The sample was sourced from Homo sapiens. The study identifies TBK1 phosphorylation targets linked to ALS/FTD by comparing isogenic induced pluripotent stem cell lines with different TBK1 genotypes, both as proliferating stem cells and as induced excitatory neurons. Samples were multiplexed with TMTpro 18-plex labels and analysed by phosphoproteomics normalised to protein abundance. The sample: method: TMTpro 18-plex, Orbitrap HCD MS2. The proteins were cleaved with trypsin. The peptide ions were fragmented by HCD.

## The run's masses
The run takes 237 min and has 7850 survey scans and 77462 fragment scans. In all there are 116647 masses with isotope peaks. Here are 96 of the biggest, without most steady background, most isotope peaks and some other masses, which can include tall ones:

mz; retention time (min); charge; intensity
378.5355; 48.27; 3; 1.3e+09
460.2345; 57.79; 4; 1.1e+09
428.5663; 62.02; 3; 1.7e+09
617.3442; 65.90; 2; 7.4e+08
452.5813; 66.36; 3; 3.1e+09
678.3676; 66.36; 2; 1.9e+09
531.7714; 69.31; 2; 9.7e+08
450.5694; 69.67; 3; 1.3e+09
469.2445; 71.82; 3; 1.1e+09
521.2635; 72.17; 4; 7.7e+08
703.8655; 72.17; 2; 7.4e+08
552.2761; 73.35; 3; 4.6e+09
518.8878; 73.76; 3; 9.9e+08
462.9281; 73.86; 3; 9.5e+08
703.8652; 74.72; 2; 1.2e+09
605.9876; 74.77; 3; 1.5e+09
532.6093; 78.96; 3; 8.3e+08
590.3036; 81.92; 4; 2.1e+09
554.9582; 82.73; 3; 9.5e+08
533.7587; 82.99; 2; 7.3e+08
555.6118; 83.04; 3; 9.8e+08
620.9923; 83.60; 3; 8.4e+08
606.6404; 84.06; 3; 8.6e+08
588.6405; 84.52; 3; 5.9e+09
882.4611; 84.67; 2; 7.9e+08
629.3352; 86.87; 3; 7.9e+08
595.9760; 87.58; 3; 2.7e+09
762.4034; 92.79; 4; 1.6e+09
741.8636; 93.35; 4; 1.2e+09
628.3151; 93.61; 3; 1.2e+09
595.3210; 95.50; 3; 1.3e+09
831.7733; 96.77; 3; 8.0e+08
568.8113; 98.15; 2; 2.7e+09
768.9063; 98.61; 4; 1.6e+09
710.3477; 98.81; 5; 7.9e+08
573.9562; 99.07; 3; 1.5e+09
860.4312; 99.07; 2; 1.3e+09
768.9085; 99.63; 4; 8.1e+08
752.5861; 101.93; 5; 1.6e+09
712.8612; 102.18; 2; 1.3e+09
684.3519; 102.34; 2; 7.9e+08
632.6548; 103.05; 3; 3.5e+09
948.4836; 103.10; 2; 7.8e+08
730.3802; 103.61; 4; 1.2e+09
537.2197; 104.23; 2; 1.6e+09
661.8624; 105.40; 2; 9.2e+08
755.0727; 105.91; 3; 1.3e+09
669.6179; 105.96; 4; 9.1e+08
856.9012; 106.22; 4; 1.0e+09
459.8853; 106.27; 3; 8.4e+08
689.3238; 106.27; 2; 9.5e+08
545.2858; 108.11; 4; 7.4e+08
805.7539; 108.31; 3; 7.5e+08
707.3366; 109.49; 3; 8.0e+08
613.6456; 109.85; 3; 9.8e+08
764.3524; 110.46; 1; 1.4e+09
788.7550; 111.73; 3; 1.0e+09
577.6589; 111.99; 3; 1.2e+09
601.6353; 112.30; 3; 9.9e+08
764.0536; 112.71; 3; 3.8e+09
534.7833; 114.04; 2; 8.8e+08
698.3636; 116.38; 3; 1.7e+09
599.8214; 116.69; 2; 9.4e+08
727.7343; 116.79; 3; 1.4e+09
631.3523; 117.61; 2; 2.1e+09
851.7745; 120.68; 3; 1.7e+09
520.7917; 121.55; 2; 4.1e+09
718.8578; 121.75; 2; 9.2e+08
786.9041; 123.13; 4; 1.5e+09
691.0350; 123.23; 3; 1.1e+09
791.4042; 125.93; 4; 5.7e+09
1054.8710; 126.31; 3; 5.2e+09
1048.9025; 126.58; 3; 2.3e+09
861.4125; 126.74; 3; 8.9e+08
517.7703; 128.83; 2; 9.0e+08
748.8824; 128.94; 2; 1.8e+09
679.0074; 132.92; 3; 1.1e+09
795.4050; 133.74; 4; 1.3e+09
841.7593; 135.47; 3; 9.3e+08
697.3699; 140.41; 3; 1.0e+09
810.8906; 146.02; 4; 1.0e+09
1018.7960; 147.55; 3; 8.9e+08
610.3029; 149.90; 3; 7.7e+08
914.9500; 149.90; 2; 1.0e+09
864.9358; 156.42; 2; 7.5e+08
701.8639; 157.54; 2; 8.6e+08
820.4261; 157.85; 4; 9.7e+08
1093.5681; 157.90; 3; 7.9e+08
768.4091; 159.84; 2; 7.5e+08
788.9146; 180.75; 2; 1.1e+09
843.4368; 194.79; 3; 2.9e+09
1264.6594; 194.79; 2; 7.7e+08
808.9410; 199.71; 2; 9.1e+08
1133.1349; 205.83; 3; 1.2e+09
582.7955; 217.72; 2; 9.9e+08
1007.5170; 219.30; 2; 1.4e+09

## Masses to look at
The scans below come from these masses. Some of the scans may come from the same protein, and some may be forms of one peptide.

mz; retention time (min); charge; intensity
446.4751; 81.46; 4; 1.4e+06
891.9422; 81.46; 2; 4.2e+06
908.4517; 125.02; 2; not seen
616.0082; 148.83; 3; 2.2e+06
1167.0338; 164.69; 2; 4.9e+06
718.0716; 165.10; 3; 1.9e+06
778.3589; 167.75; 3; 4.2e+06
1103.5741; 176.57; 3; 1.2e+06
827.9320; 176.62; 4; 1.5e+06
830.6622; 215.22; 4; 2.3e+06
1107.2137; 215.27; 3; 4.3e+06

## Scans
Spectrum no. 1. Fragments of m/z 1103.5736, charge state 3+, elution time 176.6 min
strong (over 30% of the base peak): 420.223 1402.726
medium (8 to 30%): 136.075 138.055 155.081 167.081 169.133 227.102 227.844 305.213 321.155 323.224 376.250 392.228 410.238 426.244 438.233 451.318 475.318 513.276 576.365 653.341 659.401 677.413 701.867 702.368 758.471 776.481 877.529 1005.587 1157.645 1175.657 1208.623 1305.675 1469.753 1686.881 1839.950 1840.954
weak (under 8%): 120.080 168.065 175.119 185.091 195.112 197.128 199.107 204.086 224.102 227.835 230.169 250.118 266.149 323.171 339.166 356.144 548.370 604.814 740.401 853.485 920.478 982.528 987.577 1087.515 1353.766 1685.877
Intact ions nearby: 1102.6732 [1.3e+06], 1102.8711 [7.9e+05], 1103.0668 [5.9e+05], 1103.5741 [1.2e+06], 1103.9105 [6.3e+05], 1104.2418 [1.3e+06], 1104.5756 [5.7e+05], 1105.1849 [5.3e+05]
Interpretation: (tmtpro)-AVTTVTQST(ph)PVPGPSVPPPEELQVSPGPR
Estimated probability: 65%
Other possibilities: (tmtpro)-AVTTVTQS(ph)TPVPGPSVPPPEELQVSPGPR [30%]
Positional isomers that this scan does not fully resolve.
Peak assignments, assuming the first: 155.081: int. PG | 167.081: int. PS-H2O | 169.133: int. PV-CO | 175.119: y1 | 185.091: int. PS | 195.112: int. PP | 197.128: int. PV | 199.107: int. PE-CO | 227.102: int. PE | 305.213: tag ion | 339.166: int. PGPS | 356.144: int. PEE | 376.250: b1 | 426.244: y4 | 438.233: int. PGPSV | 475.318: b2 | 513.276: y5 | 548.370: a3 | 576.365: b3 | 604.814: y11++ | 653.341: y12++ | 659.401: b4-H2O | 677.413: b4 | 701.867: y13++ | 702.368: y13++ iso1 | 740.401: y7 | 758.471: b5-H2O | 776.481: b5 | 853.485: y8 | 877.529: b6 | 920.478: y18++ | 982.528: y9 | 987.577: b7-H2O | 1005.587: b7 | 1175.657: b9-H3PO4 | 1208.623: y11 | 1305.675: y12 | 1402.726: y13 | 1469.753: b11 | 1685.877: y16 | 1686.881: y16 iso1 | 1839.950: y18 | 1840.954: y18 iso1

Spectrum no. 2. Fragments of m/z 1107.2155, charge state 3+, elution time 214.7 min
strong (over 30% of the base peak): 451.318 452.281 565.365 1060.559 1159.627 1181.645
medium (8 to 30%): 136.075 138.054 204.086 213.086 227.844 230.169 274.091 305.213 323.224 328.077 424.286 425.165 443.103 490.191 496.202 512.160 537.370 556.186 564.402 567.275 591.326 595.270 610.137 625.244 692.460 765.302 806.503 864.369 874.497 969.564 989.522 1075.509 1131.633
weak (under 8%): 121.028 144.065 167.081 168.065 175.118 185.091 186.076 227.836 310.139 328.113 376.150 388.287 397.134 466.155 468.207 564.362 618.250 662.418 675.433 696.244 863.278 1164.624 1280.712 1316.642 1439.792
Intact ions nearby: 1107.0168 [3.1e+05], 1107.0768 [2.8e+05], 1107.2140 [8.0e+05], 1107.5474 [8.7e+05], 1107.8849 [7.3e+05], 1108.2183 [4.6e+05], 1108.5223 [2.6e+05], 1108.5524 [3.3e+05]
Interpretation: (tmtpro)-FLPPDDAVPS(ph)DDDLGTVPDYNQLK(tmtpro)
Estimated probability: 75%
Other possibilities: (tmtpro)-FLPPDDAVPSDDDLGT(ph)VPDYNQLK(tmtpro) [20%]
Positional isomers that this scan does not fully resolve.
Peak assignments, assuming the first: 136.075: imm Y | 185.091: int. PD-CO | 213.086: int. PD | 305.213: tag ion | 310.139: int. PPD | 328.113: int. PDD | 376.150: int. PDY | 424.286: a1 | 425.165: int. PPDD | 451.318: y1 | 452.281: b1 | 490.191: int. PDYN | 496.202: int. PPDDA | 537.370: a2 | 564.402: y2 | 565.365: b2 | 591.326: y7++ | 595.270: int. PPDDAV | 610.137: int. PS(ph)DDD | 618.250: int. PDYNQ | 662.418: b3 | 675.433: y3-NH3 | 692.460: y3 | 806.503: y4 | 874.497: b5 | 969.564: y5 | 989.522: b6 | 1060.559: b7 | 1131.633: a8 | 1159.627: b8 | 1164.624: y7-NH3 | 1181.645: y7 | 1280.712: y8

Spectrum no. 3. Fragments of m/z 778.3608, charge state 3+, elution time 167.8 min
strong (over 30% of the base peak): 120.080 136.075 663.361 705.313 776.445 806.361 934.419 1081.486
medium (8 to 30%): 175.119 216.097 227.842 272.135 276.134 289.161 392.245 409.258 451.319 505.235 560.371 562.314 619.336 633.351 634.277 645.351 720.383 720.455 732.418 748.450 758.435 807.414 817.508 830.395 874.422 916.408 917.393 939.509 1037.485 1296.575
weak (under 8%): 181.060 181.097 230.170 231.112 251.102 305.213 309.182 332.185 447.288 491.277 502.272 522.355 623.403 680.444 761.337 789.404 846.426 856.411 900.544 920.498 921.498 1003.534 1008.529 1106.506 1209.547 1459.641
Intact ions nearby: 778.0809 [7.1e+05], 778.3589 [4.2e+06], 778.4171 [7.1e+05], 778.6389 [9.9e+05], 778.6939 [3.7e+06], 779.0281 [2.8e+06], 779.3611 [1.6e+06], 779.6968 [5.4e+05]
Interpretation: (tmtpro)-STS(ph)TLYSQFQTAESENR
Estimated probability: 50%
Other possibilities: (tmtpro)-ST(ph)STLYSQFQTAESENR [45%]
Positional isomers that this scan does not fully resolve.
Peak assignments, assuming the first: 120.080: imm F | 136.075: imm Y | 175.119: y1 | 216.097: int. SQ | 251.102: int. YS | 272.135: y2-NH3 | 276.134: int. QF | 289.161: y2 | 305.213: tag ion | 392.245: b1 | 505.235: y4 | 562.314: b3-H3PO4 | 634.277: y5 | 663.361: b4-H3PO4 | 705.313: y6 | 761.337: b4 | 776.445: b5-H3PO4 | 806.361: y7 | 846.426: a5 | 856.411: b5-H2O | 874.422: b5 | 916.408: y8-H2O | 917.393: y8-NH3 | 934.419: y8 | 939.509: b6-H3PO4 | 1037.485: b6 | 1081.486: y9 | 1106.506: b7-H2O | 1209.547: y10 | 1296.575: y11 | 1459.641: y12

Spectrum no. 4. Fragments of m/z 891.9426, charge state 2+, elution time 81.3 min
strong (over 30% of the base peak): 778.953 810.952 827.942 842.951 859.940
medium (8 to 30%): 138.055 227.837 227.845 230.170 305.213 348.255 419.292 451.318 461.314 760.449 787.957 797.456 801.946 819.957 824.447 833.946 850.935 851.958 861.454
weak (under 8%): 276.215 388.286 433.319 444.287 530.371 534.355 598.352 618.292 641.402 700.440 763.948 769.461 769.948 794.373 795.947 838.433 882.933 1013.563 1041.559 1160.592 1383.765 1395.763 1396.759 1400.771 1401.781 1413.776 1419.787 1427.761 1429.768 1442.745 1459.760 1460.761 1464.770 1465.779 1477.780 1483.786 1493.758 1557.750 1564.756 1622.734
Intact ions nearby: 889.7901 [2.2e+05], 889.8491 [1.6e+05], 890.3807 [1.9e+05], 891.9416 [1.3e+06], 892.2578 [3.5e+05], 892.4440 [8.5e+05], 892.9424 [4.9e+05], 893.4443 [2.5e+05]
Interpretation: (tmtpro)-RPM(ox)SS(ph)PEM(ox)K(tmtpro)
Estimated probability: 75%
Other possibilities: (tmtpro)-RPM(ox)S(ph)SPEM(ox)K(tmtpro) [25%]
Positional isomers that this scan does not fully resolve.
Peak assignments, assuming the first: 305.213: tag ion | 433.319: a1 | 451.318: y1 | 461.314: b1 | 530.371: a2 | 534.355: y2-CH4SO | 598.352: y2 | 641.402: b3-CH4SO | 760.449: y4-CH4SO | 824.447: y4 | 842.951: precursor-H3PO4++ | 859.940: precursor-CH4SO++ | 861.454: b5-H3PO4 | 882.933: precursor-H2O++

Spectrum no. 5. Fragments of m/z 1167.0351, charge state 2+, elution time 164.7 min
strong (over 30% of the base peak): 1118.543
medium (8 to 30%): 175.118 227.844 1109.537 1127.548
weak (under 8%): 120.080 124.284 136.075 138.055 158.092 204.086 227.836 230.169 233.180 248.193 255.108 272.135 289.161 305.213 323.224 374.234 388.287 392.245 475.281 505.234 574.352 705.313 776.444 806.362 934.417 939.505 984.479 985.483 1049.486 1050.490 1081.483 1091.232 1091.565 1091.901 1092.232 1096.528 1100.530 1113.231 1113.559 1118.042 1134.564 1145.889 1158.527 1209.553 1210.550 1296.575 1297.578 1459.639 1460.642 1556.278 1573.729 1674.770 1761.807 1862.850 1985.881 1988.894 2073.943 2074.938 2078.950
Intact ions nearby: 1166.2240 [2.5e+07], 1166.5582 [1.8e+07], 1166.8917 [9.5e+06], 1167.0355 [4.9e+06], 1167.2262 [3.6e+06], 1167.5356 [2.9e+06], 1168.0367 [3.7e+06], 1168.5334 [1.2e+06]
Interpretation: (tmtpro)-STS(ph)TLYSQFQTAESENR
Estimated probability: 35%
Other possibilities: (tmtpro)-ST(ph)STLYSQFQTAESENR [25%]; (tmtpro)-STST(ph)LYSQFQTAESENR [20%]; (tmtpro)-S(ph)TSTLYSQFQTAESENR [15%]
Positional isomers that this scan does not fully resolve.
Peak assignments, assuming the first: 120.080: imm F | 136.075: imm Y | 158.092: y1-NH3 | 175.118: y1 | 272.135: y2-NH3 | 289.161: y2 | 305.213: tag ion | 392.245: b1 | 475.281: b2-H2O | 505.234: y4 | 705.313: y6 | 776.444: b5-H3PO4 | 806.362: y7 | 934.417: y8 | 939.505: b6-H3PO4 | 1081.483: y9 | 1118.042: precursor-H3PO4++ | 1158.527: precursor-NH3++ | 1209.553: y10 | 1210.550: y10 iso1 | 1296.575: y11 | 1297.578: y11 iso1 | 1459.639: y12 | 1460.642: y12 iso1

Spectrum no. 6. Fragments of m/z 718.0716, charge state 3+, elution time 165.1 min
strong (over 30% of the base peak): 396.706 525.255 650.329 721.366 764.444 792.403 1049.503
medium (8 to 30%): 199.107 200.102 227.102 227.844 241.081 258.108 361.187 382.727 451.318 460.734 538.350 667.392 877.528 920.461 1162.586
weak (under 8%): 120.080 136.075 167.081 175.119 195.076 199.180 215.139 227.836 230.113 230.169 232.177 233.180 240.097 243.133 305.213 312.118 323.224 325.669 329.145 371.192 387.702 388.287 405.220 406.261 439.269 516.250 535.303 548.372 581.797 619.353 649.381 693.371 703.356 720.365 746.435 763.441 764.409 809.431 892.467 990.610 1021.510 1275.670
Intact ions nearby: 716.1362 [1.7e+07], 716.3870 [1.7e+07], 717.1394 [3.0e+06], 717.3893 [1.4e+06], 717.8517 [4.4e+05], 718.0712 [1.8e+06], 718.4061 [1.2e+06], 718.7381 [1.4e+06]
Interpretation: (tmtpro)-TEDAAQELLLPESK(tmtpro)
Estimated probability: 99%
Peak assignments: 199.107: int. PE-CO | 200.102: int. AQ | 215.139: int. EL-CO | 227.102: int. PE | 230.113: int. QE-CO | 240.097: int. QE-H2O | 243.133: int. EL | 258.108: int. QE | 305.213: tag ion | 329.145: int. AQE | 371.192: int. QEL | 382.727: y4++ | 406.261: b1 | 439.269: y5++ | 451.318: y1 | 535.303: b2 | 538.350: y2 | 649.381: y3-H2O | 650.329: b3 | 667.392: y3 | 693.371: a4 | 703.356: b4-H2O | 721.366: b4 | 746.435: y4-H2O | 764.409: a5 | 764.444: y4 | 792.403: b5 | 877.528: y5 | 892.467: a6 | 920.461: b6 | 990.610: y6 | 1021.510: a7 | 1049.503: b7 | 1162.586: b8 | 1275.670: b9

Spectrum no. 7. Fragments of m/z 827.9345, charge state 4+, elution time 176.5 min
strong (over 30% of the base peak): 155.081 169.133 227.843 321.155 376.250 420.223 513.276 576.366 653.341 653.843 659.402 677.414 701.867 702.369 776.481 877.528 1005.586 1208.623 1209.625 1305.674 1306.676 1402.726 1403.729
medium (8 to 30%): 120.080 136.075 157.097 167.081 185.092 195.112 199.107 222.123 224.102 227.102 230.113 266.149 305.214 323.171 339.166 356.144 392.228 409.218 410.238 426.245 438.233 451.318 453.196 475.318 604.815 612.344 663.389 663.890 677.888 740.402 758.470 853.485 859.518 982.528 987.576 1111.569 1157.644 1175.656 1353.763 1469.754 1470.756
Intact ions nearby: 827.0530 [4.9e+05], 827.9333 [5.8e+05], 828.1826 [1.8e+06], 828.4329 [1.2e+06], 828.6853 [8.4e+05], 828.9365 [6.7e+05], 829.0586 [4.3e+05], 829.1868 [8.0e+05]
Interpretation: (tmtpro)-AVTTVTQST(ph)PVPGPSVPPPEELQVSPGPR
Estimated probability: 55%
Other possibilities: (tmtpro)-AVTTVTQS(ph)TPVPGPSVPPPEELQVSPGPR [40%]
Positional isomers that this scan does not fully resolve.
Peak assignments, assuming the first: 155.081: int. PG | 157.097: int. PS-CO | 167.081: int. PS-H2O | 185.092: int. PS | 195.112: int. PP | 199.107: int. PE-CO | 227.102: int. PE | 230.113: int. TQ | 305.214: tag ion | 339.166: int. PGPS | 356.144: int. PEE | 376.250: b1 | 409.218: y4-NH3 | 426.245: y4 | 438.233: int. PGPSV | 453.196: int. PPEE | 475.318: b2 | 513.276: y5 | 576.366: b3 | 604.815: y11++ | 612.344: y6 | 653.341: y12++ | 653.843: y12++ iso1 | 659.402: b4-H2O | 677.414: b4 | 701.867: y13++ | 702.369: y13++ iso1 | 740.402: y7 | 758.470: b5-H2O | 776.481: b5 | 853.485: y8 | 859.518: b6-H2O | 877.528: b6 | 982.528: y9 | 987.576: b7-H2O | 1005.586: b7 | 1111.569: y10 | 1175.656: b9-H3PO4 | 1208.623: y11 | 1209.625: y11 iso1 | 1305.674: y12 | 1306.676: y12 iso1 | 1402.726: y13 | 1403.729: y13 iso1 | 1469.754: b11 | 1470.756: b11 iso1

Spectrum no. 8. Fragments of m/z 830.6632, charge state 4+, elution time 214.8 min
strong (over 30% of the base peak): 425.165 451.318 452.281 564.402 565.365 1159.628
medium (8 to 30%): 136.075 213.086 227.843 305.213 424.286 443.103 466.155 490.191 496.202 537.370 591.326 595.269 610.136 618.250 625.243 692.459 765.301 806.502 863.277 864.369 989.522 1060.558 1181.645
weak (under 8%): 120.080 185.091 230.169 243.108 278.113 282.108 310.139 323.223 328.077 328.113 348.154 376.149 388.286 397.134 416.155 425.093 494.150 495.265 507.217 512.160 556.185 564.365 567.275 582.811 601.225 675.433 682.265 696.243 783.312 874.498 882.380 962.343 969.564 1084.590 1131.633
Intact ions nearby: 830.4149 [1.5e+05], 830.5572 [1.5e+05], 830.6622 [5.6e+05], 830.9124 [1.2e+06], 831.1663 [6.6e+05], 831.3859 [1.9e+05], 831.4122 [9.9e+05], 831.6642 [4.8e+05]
Interpretation: (tmtpro)-FLPPDDAVPS(ph)DDDLGTVPDYNQLK(tmtpro)
Estimated probability: 70%
Other possibilities: (tmtpro)-FLPPDDAVPSDDDLGT(ph)VPDYNQLK(tmtpro) [30%]
Positional isomers that this scan does not fully resolve.
Peak assignments, assuming the first: 120.080: imm F | 136.075: imm Y | 185.091: int. PD-CO | 213.086: int. PD | 243.108: int. NQ | 278.113: int. YN | 305.213: tag ion | 310.139: int. PPD | 328.113: int. PDD | 376.149: int. PDY | 424.286: a1 | 425.165: int. PPDD | 451.318: y1 | 452.281: b1 | 490.191: int. PDYN | 496.202: int. PPDDA | 537.370: a2 | 564.402: y2 | 565.365: b2 | 582.811: y7-NH3++ | 591.326: y7++ | 595.269: int. PPDDAV | 610.136: int. PS(ph)DDD | 618.250: int. PDYNQ | 675.433: y3-NH3 | 692.459: y3 | 806.502: y4 | 874.498: b5 | 969.564: y5 | 989.522: b6 | 1060.558: b7 | 1084.590: y6 | 1131.633: a8 | 1159.628: b8 | 1181.645: y7

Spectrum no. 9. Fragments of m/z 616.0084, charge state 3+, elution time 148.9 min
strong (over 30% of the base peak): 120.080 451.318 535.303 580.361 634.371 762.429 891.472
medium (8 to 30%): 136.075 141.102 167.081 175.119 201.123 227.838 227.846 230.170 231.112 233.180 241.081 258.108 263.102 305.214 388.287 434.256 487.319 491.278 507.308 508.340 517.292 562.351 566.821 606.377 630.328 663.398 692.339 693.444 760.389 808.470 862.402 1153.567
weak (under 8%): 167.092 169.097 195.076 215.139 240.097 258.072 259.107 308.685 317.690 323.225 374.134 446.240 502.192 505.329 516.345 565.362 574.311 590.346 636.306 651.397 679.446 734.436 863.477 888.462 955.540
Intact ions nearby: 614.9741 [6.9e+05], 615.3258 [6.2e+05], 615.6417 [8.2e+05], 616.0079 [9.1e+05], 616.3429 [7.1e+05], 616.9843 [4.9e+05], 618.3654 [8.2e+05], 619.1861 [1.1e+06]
Interpretation: (tmtpro)-ETVQEFDLEK(tmtpro)
Estimated probability: 99%
Peak assignments: 120.080: imm F | 201.123: int. TV | 240.097: int. QE-H2O | 258.108: int. QE | 263.102: int. FD | 305.214: tag ion | 434.256: b1 | 451.318: y1 | 507.308: a2 | 517.292: b2-H2O | 535.303: b2 | 562.351: y2-H2O | 580.361: y2 | 606.377: a3 | 634.371: b3 | 693.444: y3 | 734.436: a4 | 762.429: b4 | 808.470: y4 | 863.477: a5 | 891.472: b5 | 955.540: y5 | 1153.567: b7

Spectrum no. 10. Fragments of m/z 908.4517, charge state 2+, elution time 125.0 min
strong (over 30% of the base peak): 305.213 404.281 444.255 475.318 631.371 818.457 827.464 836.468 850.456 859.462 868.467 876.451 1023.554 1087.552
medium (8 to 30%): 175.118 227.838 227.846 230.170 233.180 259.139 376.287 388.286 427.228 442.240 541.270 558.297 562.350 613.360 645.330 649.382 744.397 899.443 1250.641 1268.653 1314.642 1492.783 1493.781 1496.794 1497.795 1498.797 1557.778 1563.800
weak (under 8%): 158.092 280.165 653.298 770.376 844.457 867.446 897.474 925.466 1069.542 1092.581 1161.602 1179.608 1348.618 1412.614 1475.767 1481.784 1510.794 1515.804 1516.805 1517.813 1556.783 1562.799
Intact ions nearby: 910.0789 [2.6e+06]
Interpretation: (tmtpro)-VASS(ph)PVM(ox)VSNPATR
Estimated probability: 99%
Peak assignments: 158.092: y1-NH3 | 175.118: y1 | 259.139: y2-NH3 | 305.213: tag ion | 376.287: a1 | 404.281: b1 | 427.228: y4-NH3 | 444.255: y4 | 475.318: b2 | 541.270: y5-NH3 | 558.297: y5 | 562.350: b3 | 631.371: b4-H3PO4 | 645.330: y6 | 744.397: y7 | 859.462: precursor-H3PO4++ | 876.451: precursor-CH4SO++ | 897.474: a6 | 899.443: precursor-H2O++ | 925.466: b6 | 1023.554: y10-CH4SO | 1069.542: y10-H2O | 1087.552: y10 | 1314.642: y13-H3PO4 | 1348.618: y13-CH4SO | 1412.614: y13

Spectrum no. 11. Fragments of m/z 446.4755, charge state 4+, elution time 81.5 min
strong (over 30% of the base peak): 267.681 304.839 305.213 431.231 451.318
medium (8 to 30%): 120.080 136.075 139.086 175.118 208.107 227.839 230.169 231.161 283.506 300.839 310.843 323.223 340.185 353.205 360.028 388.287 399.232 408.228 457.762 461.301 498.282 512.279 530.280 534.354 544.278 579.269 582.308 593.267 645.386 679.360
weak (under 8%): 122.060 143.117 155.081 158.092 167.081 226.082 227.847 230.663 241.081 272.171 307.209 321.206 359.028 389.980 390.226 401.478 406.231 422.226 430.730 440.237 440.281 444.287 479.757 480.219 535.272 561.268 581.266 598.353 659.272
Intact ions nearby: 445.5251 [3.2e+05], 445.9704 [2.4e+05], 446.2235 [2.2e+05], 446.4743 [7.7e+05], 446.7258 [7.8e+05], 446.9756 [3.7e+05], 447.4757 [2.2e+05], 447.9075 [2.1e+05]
Interpretation: (tmtpro)-RPM(ox)SS(ph)PEM(ox)K(tmtpro)
Estimated probability: 80%
Other possibilities: (tmtpro)-RPM(ox)S(ph)SPEM(ox)K(tmtpro) [15%]
Positional isomers that this scan does not fully resolve.
Peak assignments, assuming the first: 231.161: b1++ | 305.213: tag ion | 353.205: b3++ | 431.231: b5-H3PO4++ | 451.318: y1 | 479.757: b6-H3PO4++ | 480.219: b5++ | 534.354: y2-CH4SO | 544.278: b7-H3PO4++ | 593.267: b7++ | 598.353: y2

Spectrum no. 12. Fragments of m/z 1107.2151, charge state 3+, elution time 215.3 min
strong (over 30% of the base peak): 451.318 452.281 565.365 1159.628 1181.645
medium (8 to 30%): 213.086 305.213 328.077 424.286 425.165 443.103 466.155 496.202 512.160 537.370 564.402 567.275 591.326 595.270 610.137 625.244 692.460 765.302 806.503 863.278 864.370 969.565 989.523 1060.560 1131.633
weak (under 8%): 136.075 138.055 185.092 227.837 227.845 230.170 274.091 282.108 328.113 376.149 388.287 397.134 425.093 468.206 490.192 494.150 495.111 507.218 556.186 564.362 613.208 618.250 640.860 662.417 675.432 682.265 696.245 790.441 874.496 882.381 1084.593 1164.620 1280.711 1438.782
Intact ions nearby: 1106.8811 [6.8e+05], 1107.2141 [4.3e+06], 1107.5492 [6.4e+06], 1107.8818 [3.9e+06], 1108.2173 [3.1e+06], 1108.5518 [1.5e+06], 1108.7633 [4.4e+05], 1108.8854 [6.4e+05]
Interpretation: (tmtpro)-FLPPDDAVPS(ph)DDDLGTVPDYNQLK(tmtpro)
Estimated probability: 98%
Peak assignments: 136.075: imm Y | 185.092: int. PD-CO | 213.086: int. PD | 305.213: tag ion | 328.113: int. PDD | 376.149: int. PDY | 424.286: a1 | 425.165: int. PPDD | 451.318: y1 | 452.281: b1 | 490.192: int. PDYN | 495.111: int. PS(ph)DD | 496.202: int. PPDDA | 537.370: a2 | 564.402: y2 | 565.365: b2 | 591.326: y7++ | 595.270: int. PPDDAV | 610.137: int. PS(ph)DDD | 618.250: int. PDYNQ | 640.860: y8++ | 662.417: b3 | 675.432: y3-NH3 | 692.460: y3 | 806.503: y4 | 874.496: b5 | 969.565: y5 | 989.523: b6 | 1060.560: b7 | 1084.593: y6 | 1131.633: a8 | 1159.628: b8 | 1164.620: y7-NH3 | 1181.645: y7 | 1280.711: y8 | 1438.782: y10

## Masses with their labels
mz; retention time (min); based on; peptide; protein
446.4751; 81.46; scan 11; (tmtpro)-RPM(ox)SS(ph)PEM(ox)K(tmtpro) (site uncertain); HCFC1
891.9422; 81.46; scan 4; (tmtpro)-RPM(ox)SS(ph)PEM(ox)K(tmtpro) (site uncertain); HCFC1
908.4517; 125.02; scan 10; (tmtpro)-VASS(ph)PVM(ox)VSNPATR; HCFC1
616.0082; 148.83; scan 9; (tmtpro)-ETVQEFDLEK(tmtpro); RNF213
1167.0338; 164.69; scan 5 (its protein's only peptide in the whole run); (tmtpro)-STS(ph)TLYSQFQTAESENR (site uncertain); SBF1 (rests on one peptide)
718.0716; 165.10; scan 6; (tmtpro)-TEDAAQELLLPESK(tmtpro); RNF213
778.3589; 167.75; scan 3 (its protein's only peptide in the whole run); (tmtpro)-STS(ph)TLYSQFQTAESENR (site uncertain); SBF1 (rests on one peptide)
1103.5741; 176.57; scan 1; (tmtpro)-AVTTVTQST(ph)PVPGPSVPPPEELQVSPGPR (site uncertain); HCFC1
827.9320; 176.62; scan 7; (tmtpro)-AVTTVTQST(ph)PVPGPSVPPPEELQVSPGPR (site uncertain); HCFC1
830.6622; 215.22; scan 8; (tmtpro)-FLPPDDAVPS(ph)DDDLGTVPDYNQLK(tmtpro) (site uncertain); HCFC1
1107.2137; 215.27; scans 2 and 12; (tmtpro)-FLPPDDAVPS(ph)DDDLGTVPDYNQLK(tmtpro); HCFC1

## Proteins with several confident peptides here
- Scans 1, 2, 4, 7, 8, 10, 11 and 12: 4 peptides of Host cell factor 1 (HCFC1, P51610). These scans cover residues 595-608, 1483-1511, 1829-1852 and 2016-2024 of its 2035 residues.
- Scans 6 and 9: 2 peptides of E3 ubiquitin-protein ligase RNF213 (RNF213, Q63HN8). These scans cover residues 234-247 and 4946-4955 of its 5207 residues.